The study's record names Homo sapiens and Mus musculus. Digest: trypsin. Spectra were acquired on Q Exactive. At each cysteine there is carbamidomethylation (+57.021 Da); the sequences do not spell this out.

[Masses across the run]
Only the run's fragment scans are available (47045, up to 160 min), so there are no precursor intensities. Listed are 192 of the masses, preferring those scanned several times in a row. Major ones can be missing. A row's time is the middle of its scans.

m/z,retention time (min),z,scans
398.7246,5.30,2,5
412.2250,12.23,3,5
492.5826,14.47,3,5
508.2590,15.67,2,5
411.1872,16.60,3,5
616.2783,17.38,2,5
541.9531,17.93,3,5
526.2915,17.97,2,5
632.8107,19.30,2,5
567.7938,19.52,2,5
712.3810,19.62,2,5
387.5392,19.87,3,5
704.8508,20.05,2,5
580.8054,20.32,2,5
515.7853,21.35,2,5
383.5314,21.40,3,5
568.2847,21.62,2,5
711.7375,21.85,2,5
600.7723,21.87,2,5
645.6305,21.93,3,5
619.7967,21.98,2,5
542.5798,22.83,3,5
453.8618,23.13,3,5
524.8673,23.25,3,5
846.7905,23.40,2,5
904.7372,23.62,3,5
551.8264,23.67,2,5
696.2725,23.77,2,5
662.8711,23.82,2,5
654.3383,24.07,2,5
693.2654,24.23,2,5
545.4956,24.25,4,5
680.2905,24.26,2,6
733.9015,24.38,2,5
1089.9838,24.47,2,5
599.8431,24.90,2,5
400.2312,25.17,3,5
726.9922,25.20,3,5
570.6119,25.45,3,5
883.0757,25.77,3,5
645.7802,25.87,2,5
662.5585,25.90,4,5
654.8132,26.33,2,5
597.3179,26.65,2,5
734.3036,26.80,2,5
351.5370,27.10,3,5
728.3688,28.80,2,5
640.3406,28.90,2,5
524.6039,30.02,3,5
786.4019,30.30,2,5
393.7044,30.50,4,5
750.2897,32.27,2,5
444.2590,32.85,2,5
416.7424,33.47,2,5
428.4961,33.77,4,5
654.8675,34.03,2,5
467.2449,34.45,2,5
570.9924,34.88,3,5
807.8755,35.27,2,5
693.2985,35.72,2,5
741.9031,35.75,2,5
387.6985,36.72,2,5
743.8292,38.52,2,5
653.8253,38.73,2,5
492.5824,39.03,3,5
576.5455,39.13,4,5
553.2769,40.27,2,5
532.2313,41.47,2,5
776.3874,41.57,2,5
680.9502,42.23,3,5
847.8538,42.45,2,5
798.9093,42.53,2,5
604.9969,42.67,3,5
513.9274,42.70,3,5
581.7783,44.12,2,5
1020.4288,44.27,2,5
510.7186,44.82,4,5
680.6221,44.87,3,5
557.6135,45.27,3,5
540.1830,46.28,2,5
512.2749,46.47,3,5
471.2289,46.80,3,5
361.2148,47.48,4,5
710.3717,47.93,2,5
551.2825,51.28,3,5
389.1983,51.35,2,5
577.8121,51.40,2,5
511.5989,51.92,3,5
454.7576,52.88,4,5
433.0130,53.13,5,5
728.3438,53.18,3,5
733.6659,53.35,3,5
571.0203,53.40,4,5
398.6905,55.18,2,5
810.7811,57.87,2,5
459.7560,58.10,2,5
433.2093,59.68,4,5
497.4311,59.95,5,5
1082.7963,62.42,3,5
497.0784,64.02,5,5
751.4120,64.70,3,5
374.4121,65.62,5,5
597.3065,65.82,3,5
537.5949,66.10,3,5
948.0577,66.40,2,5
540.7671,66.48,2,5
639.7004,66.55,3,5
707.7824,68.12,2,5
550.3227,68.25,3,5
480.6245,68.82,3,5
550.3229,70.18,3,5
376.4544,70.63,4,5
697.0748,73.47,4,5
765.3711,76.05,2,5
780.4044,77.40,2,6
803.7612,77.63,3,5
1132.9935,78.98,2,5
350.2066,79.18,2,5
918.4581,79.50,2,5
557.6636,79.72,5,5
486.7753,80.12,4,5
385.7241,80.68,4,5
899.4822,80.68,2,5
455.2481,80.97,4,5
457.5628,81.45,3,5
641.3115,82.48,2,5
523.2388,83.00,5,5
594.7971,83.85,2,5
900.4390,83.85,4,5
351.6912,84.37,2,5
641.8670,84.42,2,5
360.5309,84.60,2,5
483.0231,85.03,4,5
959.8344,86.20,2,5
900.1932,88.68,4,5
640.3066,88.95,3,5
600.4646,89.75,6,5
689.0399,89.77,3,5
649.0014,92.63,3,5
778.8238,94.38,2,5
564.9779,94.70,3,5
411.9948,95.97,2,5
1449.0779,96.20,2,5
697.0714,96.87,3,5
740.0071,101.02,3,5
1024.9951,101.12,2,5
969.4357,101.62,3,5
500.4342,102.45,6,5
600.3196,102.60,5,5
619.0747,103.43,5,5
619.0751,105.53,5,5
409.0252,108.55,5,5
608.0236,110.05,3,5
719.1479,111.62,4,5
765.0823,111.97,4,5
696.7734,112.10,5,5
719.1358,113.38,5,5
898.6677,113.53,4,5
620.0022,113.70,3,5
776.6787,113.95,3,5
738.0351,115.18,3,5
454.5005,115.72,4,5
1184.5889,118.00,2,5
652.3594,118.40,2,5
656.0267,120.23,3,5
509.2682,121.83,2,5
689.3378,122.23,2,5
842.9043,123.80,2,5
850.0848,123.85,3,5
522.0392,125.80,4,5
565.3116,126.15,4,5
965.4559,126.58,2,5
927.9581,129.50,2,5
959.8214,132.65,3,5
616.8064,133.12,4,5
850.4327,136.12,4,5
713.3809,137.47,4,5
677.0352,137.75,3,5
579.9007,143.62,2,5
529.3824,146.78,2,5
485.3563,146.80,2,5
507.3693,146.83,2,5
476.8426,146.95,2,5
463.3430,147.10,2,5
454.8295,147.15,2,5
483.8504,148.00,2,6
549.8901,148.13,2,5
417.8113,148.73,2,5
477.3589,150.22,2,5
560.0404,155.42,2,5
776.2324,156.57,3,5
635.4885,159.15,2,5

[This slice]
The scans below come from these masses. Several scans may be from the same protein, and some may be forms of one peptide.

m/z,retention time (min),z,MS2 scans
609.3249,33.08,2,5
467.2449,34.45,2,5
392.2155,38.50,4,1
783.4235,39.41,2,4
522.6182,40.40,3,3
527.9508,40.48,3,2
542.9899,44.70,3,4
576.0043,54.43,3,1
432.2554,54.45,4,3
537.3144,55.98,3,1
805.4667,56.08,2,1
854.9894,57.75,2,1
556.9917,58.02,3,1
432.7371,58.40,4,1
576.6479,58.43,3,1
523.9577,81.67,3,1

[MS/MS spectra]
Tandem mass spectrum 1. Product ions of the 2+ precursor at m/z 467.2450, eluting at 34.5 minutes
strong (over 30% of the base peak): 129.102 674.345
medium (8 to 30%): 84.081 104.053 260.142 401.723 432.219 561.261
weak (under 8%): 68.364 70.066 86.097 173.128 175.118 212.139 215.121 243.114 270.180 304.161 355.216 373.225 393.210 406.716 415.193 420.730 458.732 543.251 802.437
Proposed peptide: MKLEQER
P(correct): 99%
Protein: Arginine and glutamate-rich protein 1 (ARGLU1, Q9NWB6)
Ions assigned: imm. K-17 = 84.081 | imm. L/I = 86.097 | imm. M = 104.053 | y1 = 175.118 | b2-17 = 243.114 | b2 = 260.142 | y2 = 304.161 | b3-18 = 355.216 | b3 = 373.225 | y6-17^2 = 393.210 | y6^2 = 401.723 | y3-17 = 415.193 | y3 = 432.219 | precursor-17^2 = 458.732 | y4-18 = 543.251 | y4 = 561.261 | y5 = 674.345 | y6 = 802.437

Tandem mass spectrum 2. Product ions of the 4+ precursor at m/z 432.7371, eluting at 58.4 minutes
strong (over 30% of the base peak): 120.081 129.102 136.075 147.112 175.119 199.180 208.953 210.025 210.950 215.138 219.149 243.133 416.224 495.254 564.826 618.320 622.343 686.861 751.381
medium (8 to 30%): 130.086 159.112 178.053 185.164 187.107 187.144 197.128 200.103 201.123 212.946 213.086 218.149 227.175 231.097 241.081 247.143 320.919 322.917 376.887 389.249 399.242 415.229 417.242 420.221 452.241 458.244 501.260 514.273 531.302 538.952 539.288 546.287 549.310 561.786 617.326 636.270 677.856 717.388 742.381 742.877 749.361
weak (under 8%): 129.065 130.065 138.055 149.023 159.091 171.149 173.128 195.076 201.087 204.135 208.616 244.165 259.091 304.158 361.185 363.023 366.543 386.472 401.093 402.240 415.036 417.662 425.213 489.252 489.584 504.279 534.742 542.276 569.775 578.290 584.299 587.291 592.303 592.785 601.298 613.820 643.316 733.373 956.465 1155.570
Proposed peptide: ILEEN[Deamidated]NRKIAEAQAK
P(correct): 95%
Protein: Arginine and glutamate-rich protein 1 (ARGLU1, Q9NWB6)
Ions assigned: y1-18 = 129.102 | y1-17 = 130.086 | y1 = 147.112 | a2 = 199.180 | y2-17 = 201.123 | y2 = 218.149 | b2 = 227.175 | y10^3 = 376.887 | y11^3 = 415.229 | y4 = 417.242 | y12^3 = 458.244 | y13^3 = 501.260 | N[Deamidated]NRK internal = 514.273 | y14^3 = 538.952 | y14^3+i = 539.288 | y5 = 546.287 | y10^2 = 564.826 | y6 = 617.326 | y11^2 = 622.343 | y12-18^2 = 677.856 | y12^2 = 686.861 | y13-18^2 = 742.381 | y13-18^2+i = 742.877 | y13^2 = 751.381

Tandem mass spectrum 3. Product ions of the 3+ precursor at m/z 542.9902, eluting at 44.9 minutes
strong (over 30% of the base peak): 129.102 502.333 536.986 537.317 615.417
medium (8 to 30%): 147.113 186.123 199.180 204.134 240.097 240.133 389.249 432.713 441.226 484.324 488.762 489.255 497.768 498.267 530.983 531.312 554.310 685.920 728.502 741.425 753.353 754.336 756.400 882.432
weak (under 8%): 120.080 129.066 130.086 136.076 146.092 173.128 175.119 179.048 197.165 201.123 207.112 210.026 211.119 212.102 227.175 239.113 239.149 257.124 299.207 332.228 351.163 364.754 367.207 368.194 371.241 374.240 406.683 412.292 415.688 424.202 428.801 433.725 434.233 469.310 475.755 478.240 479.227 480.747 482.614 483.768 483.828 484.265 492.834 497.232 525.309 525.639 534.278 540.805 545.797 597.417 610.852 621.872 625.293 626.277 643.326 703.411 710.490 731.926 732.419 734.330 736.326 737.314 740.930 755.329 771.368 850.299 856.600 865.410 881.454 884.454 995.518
Proposed peptide: QQKEEQKIILGKGK
P(correct): 99%
Protein: Arginine and glutamate-rich protein 1 (ARGLU1, Q9NWB6)
Ions assigned: y1-18 = 129.102 | y1-17 = 130.086 | y1 = 147.113 | y2-18 = 186.123 | II-28 internal = 199.180 | y2 = 204.134 | II internal = 227.175 | b2-18 = 239.113 | b2-17 = 240.097 | b2 = 257.124 | LGK internal = 299.207 | y3 = 332.228 | y7^2 = 364.754 | b3-18 = 367.207 | b3-17 = 368.194 | y4-18 = 371.241 | y4 = 389.249 | ILGK internal = 412.292 | y8^2 = 428.801 | b7-18^2 = 441.226 | y9^2 = 492.834 | b4-17 = 497.232 | b8-18^2 = 497.768 | b8-18^2+i = 498.267 | y5 = 502.333 | precursor-18^3 = 536.986 | precursor-17^3 = 537.317 | b9-18^2 = 554.310 | b10-18^2 = 610.852 | y6 = 615.417 | y11^2 = 621.872 | b5-18 = 625.293 | b5-17 = 626.277 | y12^2 = 685.920 | b12-18^2 = 703.411 | y7 = 728.502 | b13-18^2 = 731.926 | b13-17^2 = 732.419 | b13^2 = 740.930 | b13^2+i = 741.425 | b6-18 = 753.353 | b6-17 = 754.336 | b6 = 771.368 | y8 = 856.600 | b7-18 = 881.454 | b7-17 = 882.432 | b8-17 = 995.518

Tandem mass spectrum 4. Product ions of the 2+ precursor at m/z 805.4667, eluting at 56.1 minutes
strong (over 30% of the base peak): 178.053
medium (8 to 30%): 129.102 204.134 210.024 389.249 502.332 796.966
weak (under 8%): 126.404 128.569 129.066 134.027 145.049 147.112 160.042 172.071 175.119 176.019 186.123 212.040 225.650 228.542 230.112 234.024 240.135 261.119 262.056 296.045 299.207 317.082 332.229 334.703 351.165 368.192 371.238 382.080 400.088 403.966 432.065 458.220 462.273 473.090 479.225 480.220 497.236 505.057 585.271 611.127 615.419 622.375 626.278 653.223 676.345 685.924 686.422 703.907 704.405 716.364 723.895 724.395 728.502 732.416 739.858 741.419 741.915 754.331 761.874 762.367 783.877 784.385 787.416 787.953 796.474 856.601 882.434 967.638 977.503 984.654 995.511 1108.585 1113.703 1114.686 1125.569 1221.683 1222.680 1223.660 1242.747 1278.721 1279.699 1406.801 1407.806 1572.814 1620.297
Compared with scan 3, this peptide measures about 17.03 Da lighter. Shared peaks include that scan's y2, y3, y4, y5, y6, y7, y8 and y12^2. Moved by the same mass, divided by the ion's charge: scan 3's b6 to 754.331, b13^2 to 732.416.
Proposed peptide: [Gln->pyro-Glu]-QQKEEQKIILGKGK
P(correct): 99%
Protein: Arginine and glutamate-rich protein 1 (ARGLU1, Q9NWB6)
Ions assigned: y1-18 = 129.102 | y1 = 147.112 | y2-18 = 186.123 | y2 = 204.134 | LGK internal = 299.207 | y3 = 332.229 | b3-17 = 351.165 | b3 = 368.192 | y4-18 = 371.238 | y4 = 389.249 | b4-18 = 479.225 | b4 = 497.236 | y5 = 502.332 | y6 = 615.419 | b5 = 626.278 | y12^2 = 685.924 | y12^2+i = 686.422 | b12^2 = 703.907 | b12^2+i = 704.405 | b13-17^2 = 723.895 | b13-17^2+i = 724.395 | y7 = 728.502 | b13^2 = 732.416 | b6 = 754.331 | precursor-18^2 = 796.474 | precursor-17^2 = 796.966 | y8 = 856.601 | b7 = 882.434 | y9-17 = 967.638 | b8-18 = 977.503 | y9 = 984.654 | b8 = 995.511 | b9 = 1108.585 | y10 = 1113.703 | b10 = 1221.683 | b10+i = 1222.680 | y11 = 1242.747 | b11 = 1278.721 | b12 = 1406.801 | b12+i = 1407.806

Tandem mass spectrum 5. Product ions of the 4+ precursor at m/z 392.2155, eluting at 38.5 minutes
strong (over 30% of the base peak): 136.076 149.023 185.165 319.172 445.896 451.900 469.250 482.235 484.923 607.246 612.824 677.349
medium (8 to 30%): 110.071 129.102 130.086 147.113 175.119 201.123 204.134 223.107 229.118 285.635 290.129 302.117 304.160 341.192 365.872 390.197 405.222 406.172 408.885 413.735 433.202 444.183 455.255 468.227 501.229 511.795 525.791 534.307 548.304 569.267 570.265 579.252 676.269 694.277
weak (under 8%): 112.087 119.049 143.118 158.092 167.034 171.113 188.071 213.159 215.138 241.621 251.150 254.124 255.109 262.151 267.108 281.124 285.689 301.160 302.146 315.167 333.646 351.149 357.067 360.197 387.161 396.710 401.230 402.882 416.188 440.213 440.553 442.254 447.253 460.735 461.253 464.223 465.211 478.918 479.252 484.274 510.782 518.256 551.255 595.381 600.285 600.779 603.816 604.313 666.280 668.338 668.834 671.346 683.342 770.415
Proposed peptide: IVEEQRKIHEER
P(correct): 99%
Protein: Arginine and glutamate-rich protein 1 (ARGLU1, Q9NWB6)
Ions assigned: imm. H = 110.071 | imm. R-17 = 112.087 | y1-17 = 158.092 | y1 = 175.119 | a2 = 185.165 | b2 = 213.159 | y4^2 = 285.635 | y2 = 304.160 | y8^3 = 365.872 | y9^3 = 408.885 | y3 = 433.202 | b7^2 = 442.254 | y10^3 = 451.900 | y7^2 = 484.274 | y11^3 = 484.923 | y8^2 = 548.304 | y4 = 570.265 | y9-18^2 = 603.816 | y9-17^2 = 604.313 | y9^2 = 612.824 | y10-18^2 = 668.338 | y10-17^2 = 668.834 | y10^2 = 677.349 | y5 = 683.342

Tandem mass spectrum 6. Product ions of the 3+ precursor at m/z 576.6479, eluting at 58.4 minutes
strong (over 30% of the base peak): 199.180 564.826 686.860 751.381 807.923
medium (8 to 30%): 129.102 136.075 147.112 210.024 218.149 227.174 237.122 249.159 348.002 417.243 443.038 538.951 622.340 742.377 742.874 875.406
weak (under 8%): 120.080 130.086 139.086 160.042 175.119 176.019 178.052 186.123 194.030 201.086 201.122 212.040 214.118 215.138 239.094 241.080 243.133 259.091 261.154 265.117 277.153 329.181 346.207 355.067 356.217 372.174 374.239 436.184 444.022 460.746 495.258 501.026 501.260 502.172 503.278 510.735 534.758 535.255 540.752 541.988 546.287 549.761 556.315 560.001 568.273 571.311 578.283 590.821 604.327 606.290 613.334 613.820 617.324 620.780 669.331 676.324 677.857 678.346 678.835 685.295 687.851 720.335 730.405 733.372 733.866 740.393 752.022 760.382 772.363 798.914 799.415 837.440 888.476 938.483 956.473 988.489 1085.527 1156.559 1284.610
Same neutral mass as scan 2, at another charge and at about the same time. The peaks in common include that scan's y5, y6, y10^2, y11^2, y12^2, y13^2, y13^3 and y14^3.
Proposed peptide: ILEEN[Deamidated]NRKIAEAQAK
P(correct): 95%
Protein: Arginine and glutamate-rich protein 1 (ARGLU1, Q9NWB6)
Ions assigned: y1-18 = 129.102 | y1-17 = 130.086 | y1 = 147.112 | a2 = 199.180 | AE internal = 201.086 | y2-17 = 201.122 | LE-28 internal = 215.138 | y2 = 218.149 | b2 = 227.174 | EE-18 internal = 241.080 | LE internal = 243.133 | EE internal = 259.091 | y3-17 = 329.181 | y3 = 346.207 | b3 = 356.217 | LEE internal = 372.174 | y4 = 417.243 | y13^3 = 501.260 | y14^3 = 538.951 | y5 = 546.287 | y10^2 = 564.826 | y11-18^2 = 613.334 | y11-17^2 = 613.820 | y6 = 617.324 | y11^2 = 622.340 | y12-18^2 = 677.857 | y12-17^2 = 678.346 | y12^2 = 686.860 | y7 = 730.405 | y13-18^2 = 742.377 | y13-17^2 = 742.874 | y13^2 = 751.381 | y14-18^2 = 798.914 | y14-17^2 = 799.415 | y14^2 = 807.923

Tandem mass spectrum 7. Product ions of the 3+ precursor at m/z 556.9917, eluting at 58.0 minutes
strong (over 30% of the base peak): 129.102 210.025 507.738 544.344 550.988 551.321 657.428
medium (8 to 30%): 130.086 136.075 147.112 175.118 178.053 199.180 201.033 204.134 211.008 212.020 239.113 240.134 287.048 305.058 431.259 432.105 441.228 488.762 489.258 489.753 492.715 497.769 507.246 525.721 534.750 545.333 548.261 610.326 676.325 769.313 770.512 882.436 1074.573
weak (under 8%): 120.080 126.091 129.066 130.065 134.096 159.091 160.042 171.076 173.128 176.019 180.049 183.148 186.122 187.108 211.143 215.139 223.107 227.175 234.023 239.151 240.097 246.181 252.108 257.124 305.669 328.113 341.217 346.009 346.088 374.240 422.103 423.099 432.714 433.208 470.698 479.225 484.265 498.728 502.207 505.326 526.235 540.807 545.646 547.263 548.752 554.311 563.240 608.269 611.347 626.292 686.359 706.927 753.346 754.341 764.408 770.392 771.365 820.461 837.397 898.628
Against scan 3, this peptide measures about 42.00 Da heavier. Shared peaks include scan 3's b2, b6, y1 and y2. Shifted by that mass: scan 3's y3 to 374.240, y4 to 431.259, y5 to 544.344, y6 to 657.428, y7 to 770.512.
Proposed peptide: QQKEEQKIILGK[Acetyl]GK
P(correct): 99%
Protein: Arginine and glutamate-rich protein 1 (ARGLU1, Q9NWB6)
Ions assigned: imm. K(ac)-17 = 126.091 | y1-18 = 129.102 | y1-17 = 130.086 | y1 = 147.112 | y2-18 = 186.122 | y2-17 = 187.108 | y2 = 204.134 | b2-18 = 239.113 | b2-17 = 240.097 | b2 = 257.124 | LGK[Acetyl] internal = 341.217 | y3 = 374.240 | y4 = 431.259 | b7-18^2 = 441.228 | b8-18^2 = 497.769 | y9-17^2 = 505.326 | y5 = 544.344 | precursor-18^3 = 550.988 | precursor-17^3 = 551.321 | b9-18^2 = 554.311 | b10-17^2 = 611.347 | y6 = 657.428 | y12^2 = 706.927 | b6-18 = 753.346 | b6-17 = 754.341 | y7 = 770.512 | b6 = 771.365 | b7-17 = 882.436

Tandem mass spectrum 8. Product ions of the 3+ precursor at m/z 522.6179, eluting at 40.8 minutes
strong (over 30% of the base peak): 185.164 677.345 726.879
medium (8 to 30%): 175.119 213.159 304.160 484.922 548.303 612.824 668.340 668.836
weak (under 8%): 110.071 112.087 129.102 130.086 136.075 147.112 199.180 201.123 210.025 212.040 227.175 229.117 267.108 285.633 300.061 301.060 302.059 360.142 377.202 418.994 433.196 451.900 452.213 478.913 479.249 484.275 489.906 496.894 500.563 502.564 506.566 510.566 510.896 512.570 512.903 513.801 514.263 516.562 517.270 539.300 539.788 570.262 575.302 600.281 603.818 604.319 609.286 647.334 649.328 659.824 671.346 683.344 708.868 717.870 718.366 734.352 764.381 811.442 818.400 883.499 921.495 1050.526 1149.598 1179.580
The same neutral mass as scan 5, in a different charge state, but 2 min later. Shared peaks include that scan's y4^2, y5, y7^2, y8^2, y9^2, y10^2, y10^3 and y11^3.
Proposed peptide: IVEEQRKIHEER
P(correct): 99%
Protein: Arginine and glutamate-rich protein 1 (ARGLU1, Q9NWB6)
Ions assigned: imm. H = 110.071 | imm. R-17 = 112.087 | y1 = 175.119 | a2 = 185.164 | VE-28 internal = 201.123 | b2 = 213.159 | VE internal = 229.117 | HE internal = 267.108 | y4^2 = 285.633 | y2 = 304.160 | y10^3 = 451.900 | y7^2 = 484.275 | y11^3 = 484.922 | y8-18^2 = 539.300 | y8-17^2 = 539.788 | y8^2 = 548.303 | y4 = 570.262 | y9-18^2 = 603.818 | y9^2 = 612.824 | y10-18^2 = 668.340 | y10-17^2 = 668.836 | y10^2 = 677.345 | y5 = 683.344 | y11-18^2 = 717.870 | y11-17^2 = 718.366 | y11^2 = 726.879 | y6 = 811.442 | b7 = 883.499

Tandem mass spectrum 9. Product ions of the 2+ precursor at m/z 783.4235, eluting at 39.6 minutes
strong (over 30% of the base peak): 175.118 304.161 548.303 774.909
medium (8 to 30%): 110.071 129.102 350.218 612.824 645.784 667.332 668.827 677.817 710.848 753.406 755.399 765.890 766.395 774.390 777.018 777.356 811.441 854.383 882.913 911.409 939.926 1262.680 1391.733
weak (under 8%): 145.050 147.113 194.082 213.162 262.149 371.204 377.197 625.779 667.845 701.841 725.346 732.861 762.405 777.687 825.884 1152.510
Same neutral mass as scan 5, in a different charge state. The peaks in common include that scan's b2, y1, y2, y8^2 and y9^2.
Proposed peptide: IVEEQRKIHEER
P(correct): 98%
Protein: Arginine and glutamate-rich protein 1 (ARGLU1, Q9NWB6)
Ions assigned: imm. H = 110.071 | y1 = 175.118 | b2 = 213.162 | y2 = 304.161 | y8^2 = 548.303 | y9^2 = 612.824 | y10-17^2 = 668.827 | b6 = 755.399 | precursor-17^2 = 774.909 | y6 = 811.441 | b10 = 1262.680 | b11 = 1391.733

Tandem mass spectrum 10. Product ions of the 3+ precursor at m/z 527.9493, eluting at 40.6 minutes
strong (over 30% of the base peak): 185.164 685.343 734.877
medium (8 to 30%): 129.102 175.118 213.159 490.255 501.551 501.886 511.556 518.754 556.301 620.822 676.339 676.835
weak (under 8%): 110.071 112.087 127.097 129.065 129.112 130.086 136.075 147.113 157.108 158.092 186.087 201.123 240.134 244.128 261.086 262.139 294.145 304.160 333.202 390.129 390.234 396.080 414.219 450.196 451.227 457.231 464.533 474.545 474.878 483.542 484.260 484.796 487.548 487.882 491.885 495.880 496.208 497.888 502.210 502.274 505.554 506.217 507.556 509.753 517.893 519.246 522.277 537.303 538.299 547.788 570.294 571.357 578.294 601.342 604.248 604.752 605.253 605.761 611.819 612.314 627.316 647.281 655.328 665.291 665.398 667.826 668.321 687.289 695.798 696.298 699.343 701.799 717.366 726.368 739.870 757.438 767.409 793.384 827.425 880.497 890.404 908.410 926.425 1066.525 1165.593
Compared with scan 5, this peptide measures about 15.99 Da heavier. The peaks in common include that scan's b2, y1 and y2. Shifted by that mass, divided by the ion's charge: scan 5's y5 to 699.343, y8^2 to 556.301, y9^2 to 620.822, y10^2 to 685.343, y10^3 to 457.231.
Proposed peptide: IVEEQRKIH[Oxidation]EER
P(correct): 70%
Next best: none of these, 30%
Protein: Arginine and glutamate-rich protein 1 (ARGLU1, Q9NWB6), if the peptide is right
Ions assigned: imm. H = 110.071 | imm. R-17 = 112.087 | imm. R = 129.112 | y1-18 = 157.108 | y1-17 = 158.092 | y1 = 175.118 | a2 = 185.164 | b2 = 213.159 | y2 = 304.160 | y6^2 = 414.219 | y10^3 = 457.231 | y11^3 = 490.255 | precursor-17^3 = 522.277 | y8-17^2 = 547.788 | y8^2 = 556.301 | y9-18^2 = 611.819 | y9-17^2 = 612.314 | y9^2 = 620.822 | y10-18^2 = 676.339 | y10-17^2 = 676.835 | y10^2 = 685.343 | y5 = 699.343 | y11-17^2 = 726.368 | y11^2 = 734.877

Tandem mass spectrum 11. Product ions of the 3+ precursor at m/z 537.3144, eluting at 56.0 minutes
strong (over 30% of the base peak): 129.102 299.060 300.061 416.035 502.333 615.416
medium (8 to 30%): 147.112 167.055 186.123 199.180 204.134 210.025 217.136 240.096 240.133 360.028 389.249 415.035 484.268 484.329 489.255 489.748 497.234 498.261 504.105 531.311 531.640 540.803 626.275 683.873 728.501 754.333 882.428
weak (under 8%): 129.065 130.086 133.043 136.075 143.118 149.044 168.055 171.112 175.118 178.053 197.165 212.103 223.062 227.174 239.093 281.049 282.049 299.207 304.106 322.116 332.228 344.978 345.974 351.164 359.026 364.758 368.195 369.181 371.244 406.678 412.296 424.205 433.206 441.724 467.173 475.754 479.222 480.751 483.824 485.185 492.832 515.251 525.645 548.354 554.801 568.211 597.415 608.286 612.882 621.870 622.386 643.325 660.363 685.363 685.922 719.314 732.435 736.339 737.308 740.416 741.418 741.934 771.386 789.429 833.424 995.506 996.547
Same neutral mass as scan 4, at another charge and at about the same time. The peaks in common include that scan's y1, y2, y3, y4, y5, y6, y7 and y12^2.
Proposed peptide: [Gln->pyro-Glu]-QQKEEQKIILGKGK
P(correct): 99%
Protein: Arginine and glutamate-rich protein 1 (ARGLU1, Q9NWB6)
Ions assigned: y1-18 = 129.102 | y1-17 = 130.086 | y1 = 147.112 | y2-18 = 186.123 | y2 = 204.134 | a2 = 212.103 | b2 = 240.096 | LGK internal = 299.207 | y3 = 332.228 | b3-17 = 351.164 | y7^2 = 364.758 | b3 = 368.195 | y4 = 389.249 | b7-17^2 = 433.206 | b4-18 = 479.222 | b8-18^2 = 489.255 | b8-17^2 = 489.748 | y9^2 = 492.832 | b4 = 497.234 | b8^2 = 498.261 | y5 = 502.333 | precursor-18^3 = 531.311 | precursor-17^3 = 531.640 | b9^2 = 554.801 | y6 = 615.416 | y11^2 = 621.870 | b5 = 626.275 | y12^2 = 685.922 | y7 = 728.501 | b6-17 = 737.308 | b6 = 754.333 | b7 = 882.428 | b8 = 995.506

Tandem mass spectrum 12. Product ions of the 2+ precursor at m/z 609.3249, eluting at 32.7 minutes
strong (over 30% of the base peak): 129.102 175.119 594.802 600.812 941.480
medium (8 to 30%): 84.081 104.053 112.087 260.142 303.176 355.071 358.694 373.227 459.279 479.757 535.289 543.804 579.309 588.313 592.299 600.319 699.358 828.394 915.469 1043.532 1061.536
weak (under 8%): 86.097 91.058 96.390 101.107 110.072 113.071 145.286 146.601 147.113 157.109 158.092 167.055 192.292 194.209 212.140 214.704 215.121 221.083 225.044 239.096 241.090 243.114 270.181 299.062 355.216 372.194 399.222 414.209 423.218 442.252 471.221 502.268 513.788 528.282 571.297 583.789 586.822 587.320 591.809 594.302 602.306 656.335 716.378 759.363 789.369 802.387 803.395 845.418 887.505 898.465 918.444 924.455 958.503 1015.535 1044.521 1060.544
Against scan 1, the neutral mass is about 284.16 Da heavier. Recurring here: scan 1's b2, b3 and y1. Moved by the same mass, divided by the ion's charge: that scan's y2 to 588.313 (y4 here), y3 to 716.378 (y5 here), y4 to 845.418 (y6 here), y5 to 958.503 (y7 here), y6^2 to 543.804 (y8^2 here).
Proposed peptide: MKLEQERQR
P(correct): 99%
Protein: Arginine and glutamate-rich protein 1 (ARGLU1, Q9NWB6)
Ions assigned: imm. K-17 = 84.081 | imm. L/I = 86.097 | imm. K = 101.107 | imm. M = 104.053 | imm. R-17 = 112.087 | y1-18 = 157.109 | y1-17 = 158.092 | y1 = 175.119 | b2-17 = 243.114 | b2 = 260.142 | y2 = 303.176 | b3-18 = 355.216 | y5^2 = 358.694 | b3 = 373.227 | y6-18^2 = 414.209 | y6^2 = 423.218 | y3-17 = 442.252 | y3 = 459.279 | y7^2 = 479.757 | b4 = 502.268 | y8-17^2 = 535.289 | y8^2 = 543.804 | y4-17 = 571.297 | y4 = 588.313 | precursor-18^2 = 600.319 | precursor-17^2 = 600.812 | y5-17 = 699.358 | y5 = 716.378 | b6 = 759.363 | y6-17 = 828.394 | y6 = 845.418 | b7 = 915.469 | y7-17 = 941.480 | y7 = 958.503 | a8 = 1015.535 | b8 = 1043.532

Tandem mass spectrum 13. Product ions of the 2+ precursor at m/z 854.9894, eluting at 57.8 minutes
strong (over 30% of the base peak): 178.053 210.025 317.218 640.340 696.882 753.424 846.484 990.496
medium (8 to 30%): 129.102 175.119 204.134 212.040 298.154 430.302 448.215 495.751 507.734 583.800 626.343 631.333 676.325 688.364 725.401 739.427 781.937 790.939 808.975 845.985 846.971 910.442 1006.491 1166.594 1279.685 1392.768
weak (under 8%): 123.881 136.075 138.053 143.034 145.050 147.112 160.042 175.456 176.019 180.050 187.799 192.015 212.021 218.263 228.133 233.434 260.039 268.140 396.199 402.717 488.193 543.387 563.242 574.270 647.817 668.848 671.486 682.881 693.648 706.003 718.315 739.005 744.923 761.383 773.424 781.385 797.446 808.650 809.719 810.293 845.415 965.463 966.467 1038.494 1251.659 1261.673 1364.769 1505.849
Proposed peptide: [Gln->pyro-Glu]-QRQQKEEQKIILGK
P(correct): 99%
Protein: Arginine and glutamate-rich protein 1 (ARGLU1, Q9NWB6)
Ions assigned: y1-18 = 129.102 | y1 = 147.112 | y2 = 204.134 | b2 = 268.140 | y3 = 317.218 | b3 = 396.199 | y4 = 430.302 | y5 = 543.387 | b9^2 = 583.800 | b10-18^2 = 631.333 | b10^2 = 640.340 | y6 = 671.486 | b11-17^2 = 688.364 | b11^2 = 696.882 | b12^2 = 753.424 | b13-17^2 = 773.424 | b6 = 781.385 | b13^2 = 781.937 | precursor-18^2 = 845.985 | precursor-17^2 = 846.484 | b7 = 910.442 | b8 = 1038.494 | b9 = 1166.594 | b10-18 = 1261.673 | b10 = 1279.685 | a11 = 1364.769 | b11 = 1392.768 | b12 = 1505.849

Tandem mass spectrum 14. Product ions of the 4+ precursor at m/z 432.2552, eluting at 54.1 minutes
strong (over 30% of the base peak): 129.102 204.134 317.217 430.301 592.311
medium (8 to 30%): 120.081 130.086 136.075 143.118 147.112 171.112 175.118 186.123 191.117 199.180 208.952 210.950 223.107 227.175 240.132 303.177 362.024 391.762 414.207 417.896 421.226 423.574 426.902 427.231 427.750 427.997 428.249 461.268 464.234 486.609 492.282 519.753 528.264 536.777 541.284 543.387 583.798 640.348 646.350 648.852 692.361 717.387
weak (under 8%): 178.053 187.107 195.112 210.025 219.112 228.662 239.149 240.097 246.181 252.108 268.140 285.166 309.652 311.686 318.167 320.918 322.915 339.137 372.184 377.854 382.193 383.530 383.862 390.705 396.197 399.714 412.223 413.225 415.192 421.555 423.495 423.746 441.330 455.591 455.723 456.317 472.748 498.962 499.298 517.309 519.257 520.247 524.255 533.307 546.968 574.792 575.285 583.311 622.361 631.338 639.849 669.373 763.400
Compared with scan 13, this peptide measures about 17.03 Da heavier. The peaks in common include that scan's y1, y2, y3, y4 and y5. Shifted by that mass, divided by the ion's charge: that scan's b2 to 285.166, b3 to 413.225, b9^2 to 592.311, b10^2 to 648.852.
Proposed peptide: QRQQKEEQKIILGK
P(correct): 99%
Protein: Arginine and glutamate-rich protein 1 (ARGLU1, Q9NWB6)
Ions assigned: y1-18 = 129.102 | y1-17 = 130.086 | y1 = 147.112 | y2-18 = 186.123 | y2-17 = 187.107 | y2 = 204.134 | b2-17 = 268.140 | b2 = 285.166 | y3 = 317.217 | b6-18^2 = 390.705 | y7-17^2 = 391.762 | b3-17 = 396.197 | b6^2 = 399.714 | b3 = 413.225 | precursor-18^4 = 427.750 | precursor-17^4 = 427.997 | precursor-17^4+i = 428.249 | y4 = 430.301 | b7-17^2 = 455.723 | b7^2 = 464.234 | b8-18^2 = 519.257 | b8-17^2 = 519.753 | b4-17 = 524.255 | b8^2 = 528.264 | b4 = 541.284 | y5 = 543.387 | b9-18^2 = 583.311 | b9-17^2 = 583.798 | b9^2 = 592.311 | b10-18^2 = 639.849 | b10-18^2+i = 640.348 | b10^2 = 648.852 | b5 = 669.373

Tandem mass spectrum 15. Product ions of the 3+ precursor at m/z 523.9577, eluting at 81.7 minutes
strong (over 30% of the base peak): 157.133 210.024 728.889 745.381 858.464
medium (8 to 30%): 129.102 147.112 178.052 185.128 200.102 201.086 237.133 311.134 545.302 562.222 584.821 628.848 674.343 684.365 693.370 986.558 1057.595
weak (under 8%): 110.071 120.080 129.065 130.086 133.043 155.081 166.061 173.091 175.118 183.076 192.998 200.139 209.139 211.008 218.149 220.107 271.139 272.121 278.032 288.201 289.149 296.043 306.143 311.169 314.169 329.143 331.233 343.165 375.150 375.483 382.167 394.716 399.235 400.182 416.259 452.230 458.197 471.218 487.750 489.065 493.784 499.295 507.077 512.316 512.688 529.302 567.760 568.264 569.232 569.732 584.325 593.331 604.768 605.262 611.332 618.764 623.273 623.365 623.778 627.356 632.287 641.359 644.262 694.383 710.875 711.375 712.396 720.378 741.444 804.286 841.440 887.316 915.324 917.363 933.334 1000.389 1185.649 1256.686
Proposed peptide: IAEAQAKLAEEQLR
P(correct): 99%
Protein: Arginine and glutamate-rich protein 1 (ARGLU1, Q9NWB6)
Ions assigned: a2 = 157.133 | AE-28 internal = 173.091 | y1 = 175.118 | AE-18 internal = 183.076 | b2 = 185.128 | AQ internal = 200.102 | AK internal = 200.139 | AE internal = 201.086 | AQA internal = 271.139 | AEA internal = 272.121 | y2 = 288.201 | EAQ-18 internal = 311.134 | b3 = 314.169 | EAQ internal = 329.143 | y3-17 = 399.235 | AEAQ internal = 400.182 | y3 = 416.259 | y8^2 = 493.784 | y9^2 = 529.302 | y4 = 545.302 | y10-18^2 = 584.325 | y10-17^2 = 584.821 | y10^2 = 593.331 | y11^2 = 628.848 | y5 = 674.343 | y12-18^2 = 684.365 | y12^2 = 693.370 | b7-18 = 694.383 | b7 = 712.396 | y13-17^2 = 720.378 | y13^2 = 728.889 | y6 = 745.381 | y7-17 = 841.440 | y7 = 858.464 | y8 = 986.558 | y9 = 1057.595 | y10 = 1185.649 | y11 = 1256.686

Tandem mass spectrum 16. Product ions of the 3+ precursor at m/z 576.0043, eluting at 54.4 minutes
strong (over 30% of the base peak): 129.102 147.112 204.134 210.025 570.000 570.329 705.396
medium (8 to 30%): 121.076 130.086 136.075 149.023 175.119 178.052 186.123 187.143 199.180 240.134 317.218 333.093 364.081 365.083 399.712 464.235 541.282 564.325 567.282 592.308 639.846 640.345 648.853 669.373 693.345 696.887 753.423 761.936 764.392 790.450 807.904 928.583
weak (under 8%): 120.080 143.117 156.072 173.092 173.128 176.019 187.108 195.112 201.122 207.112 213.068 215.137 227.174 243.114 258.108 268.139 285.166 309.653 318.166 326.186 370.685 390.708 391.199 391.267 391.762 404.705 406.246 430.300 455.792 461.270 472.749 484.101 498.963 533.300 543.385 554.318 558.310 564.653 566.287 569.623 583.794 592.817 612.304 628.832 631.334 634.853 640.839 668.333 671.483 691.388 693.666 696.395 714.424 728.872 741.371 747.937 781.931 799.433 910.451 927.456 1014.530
The same neutral mass as scan 14, in a different charge state and at about the same time. Recurring here: that scan's b7^2, b9^2, b10^2, y1, y2, y3, y4 and y5.
Proposed peptide: QRQQKEEQKIILGK
P(correct): 99%
Protein: Arginine and glutamate-rich protein 1 (ARGLU1, Q9NWB6)
Ions assigned: y1-18 = 129.102 | y1-17 = 130.086 | y1 = 147.112 | y2-18 = 186.123 | y2-17 = 187.108 | II-28 internal = 199.180 | y2 = 204.134 | II internal = 227.174 | EQ internal = 258.108 | b2-17 = 268.139 | b2 = 285.166 | y3 = 317.218 | b5-18^2 = 326.186 | b6-18^2 = 390.708 | b6-17^2 = 391.199 | y7-17^2 = 391.762 | b6^2 = 399.712 | y4 = 430.300 | y8-18^2 = 455.792 | b7^2 = 464.235 | b4 = 541.282 | y5 = 543.385 | precursor-18^3 = 570.000 | precursor-17^3 = 570.329 | b9-17^2 = 583.794 | b9^2 = 592.308 | b10-18^2 = 639.846 | b10-17^2 = 640.345 | b10^2 = 648.853 | b5 = 669.373 | y6 = 671.483 | b11-18^2 = 696.395 | b11-17^2 = 696.887 | b11^2 = 705.396 | b12-17^2 = 753.423 | b12^2 = 761.936 | b13-17^2 = 781.931 | b13^2 = 790.450 | b7 = 927.456 | y8 = 928.583

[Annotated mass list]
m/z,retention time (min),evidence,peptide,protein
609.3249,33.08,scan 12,MKLEQERQR,ARGLU1
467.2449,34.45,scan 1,MKLEQER,ARGLU1
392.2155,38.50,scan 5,IVEEQRKIHEER,ARGLU1
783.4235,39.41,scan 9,IVEEQRKIHEER,ARGLU1
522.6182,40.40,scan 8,IVEEQRKIHEER,ARGLU1
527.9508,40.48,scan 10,IVEEQRKIH[Oxidation]EER (uncertain),"ARGLU1, if the peptide is right"
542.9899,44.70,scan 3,QQKEEQKIILGKGK,ARGLU1
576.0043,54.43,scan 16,QRQQKEEQKIILGK,ARGLU1
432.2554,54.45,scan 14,QRQQKEEQKIILGK,ARGLU1
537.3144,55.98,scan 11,[Gln->pyro-Glu]-QQKEEQKIILGKGK,ARGLU1
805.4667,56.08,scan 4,[Gln->pyro-Glu]-QQKEEQKIILGKGK,ARGLU1
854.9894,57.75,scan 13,[Gln->pyro-Glu]-QRQQKEEQKIILGK,ARGLU1
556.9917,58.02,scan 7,QQKEEQKIILGK[Acetyl]GK,ARGLU1
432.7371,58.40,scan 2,ILEEN[Deamidated]NRKIAEAQAK,ARGLU1
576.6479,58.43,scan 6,ILEEN[Deamidated]NRKIAEAQAK,ARGLU1
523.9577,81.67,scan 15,IAEAQAKLAEEQLR,ARGLU1

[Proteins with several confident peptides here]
- Scans 1, 2, 3, 4, 5, 6, 7, 8, 9, 11, 12, 13, 14, 15 and 16: 7 peptides of Arginine and glutamate-rich protein 1 (ARGLU1, Q9NWB6). These scans cover residues 204-260 of its 273 residues. Scan 10 may belong here too.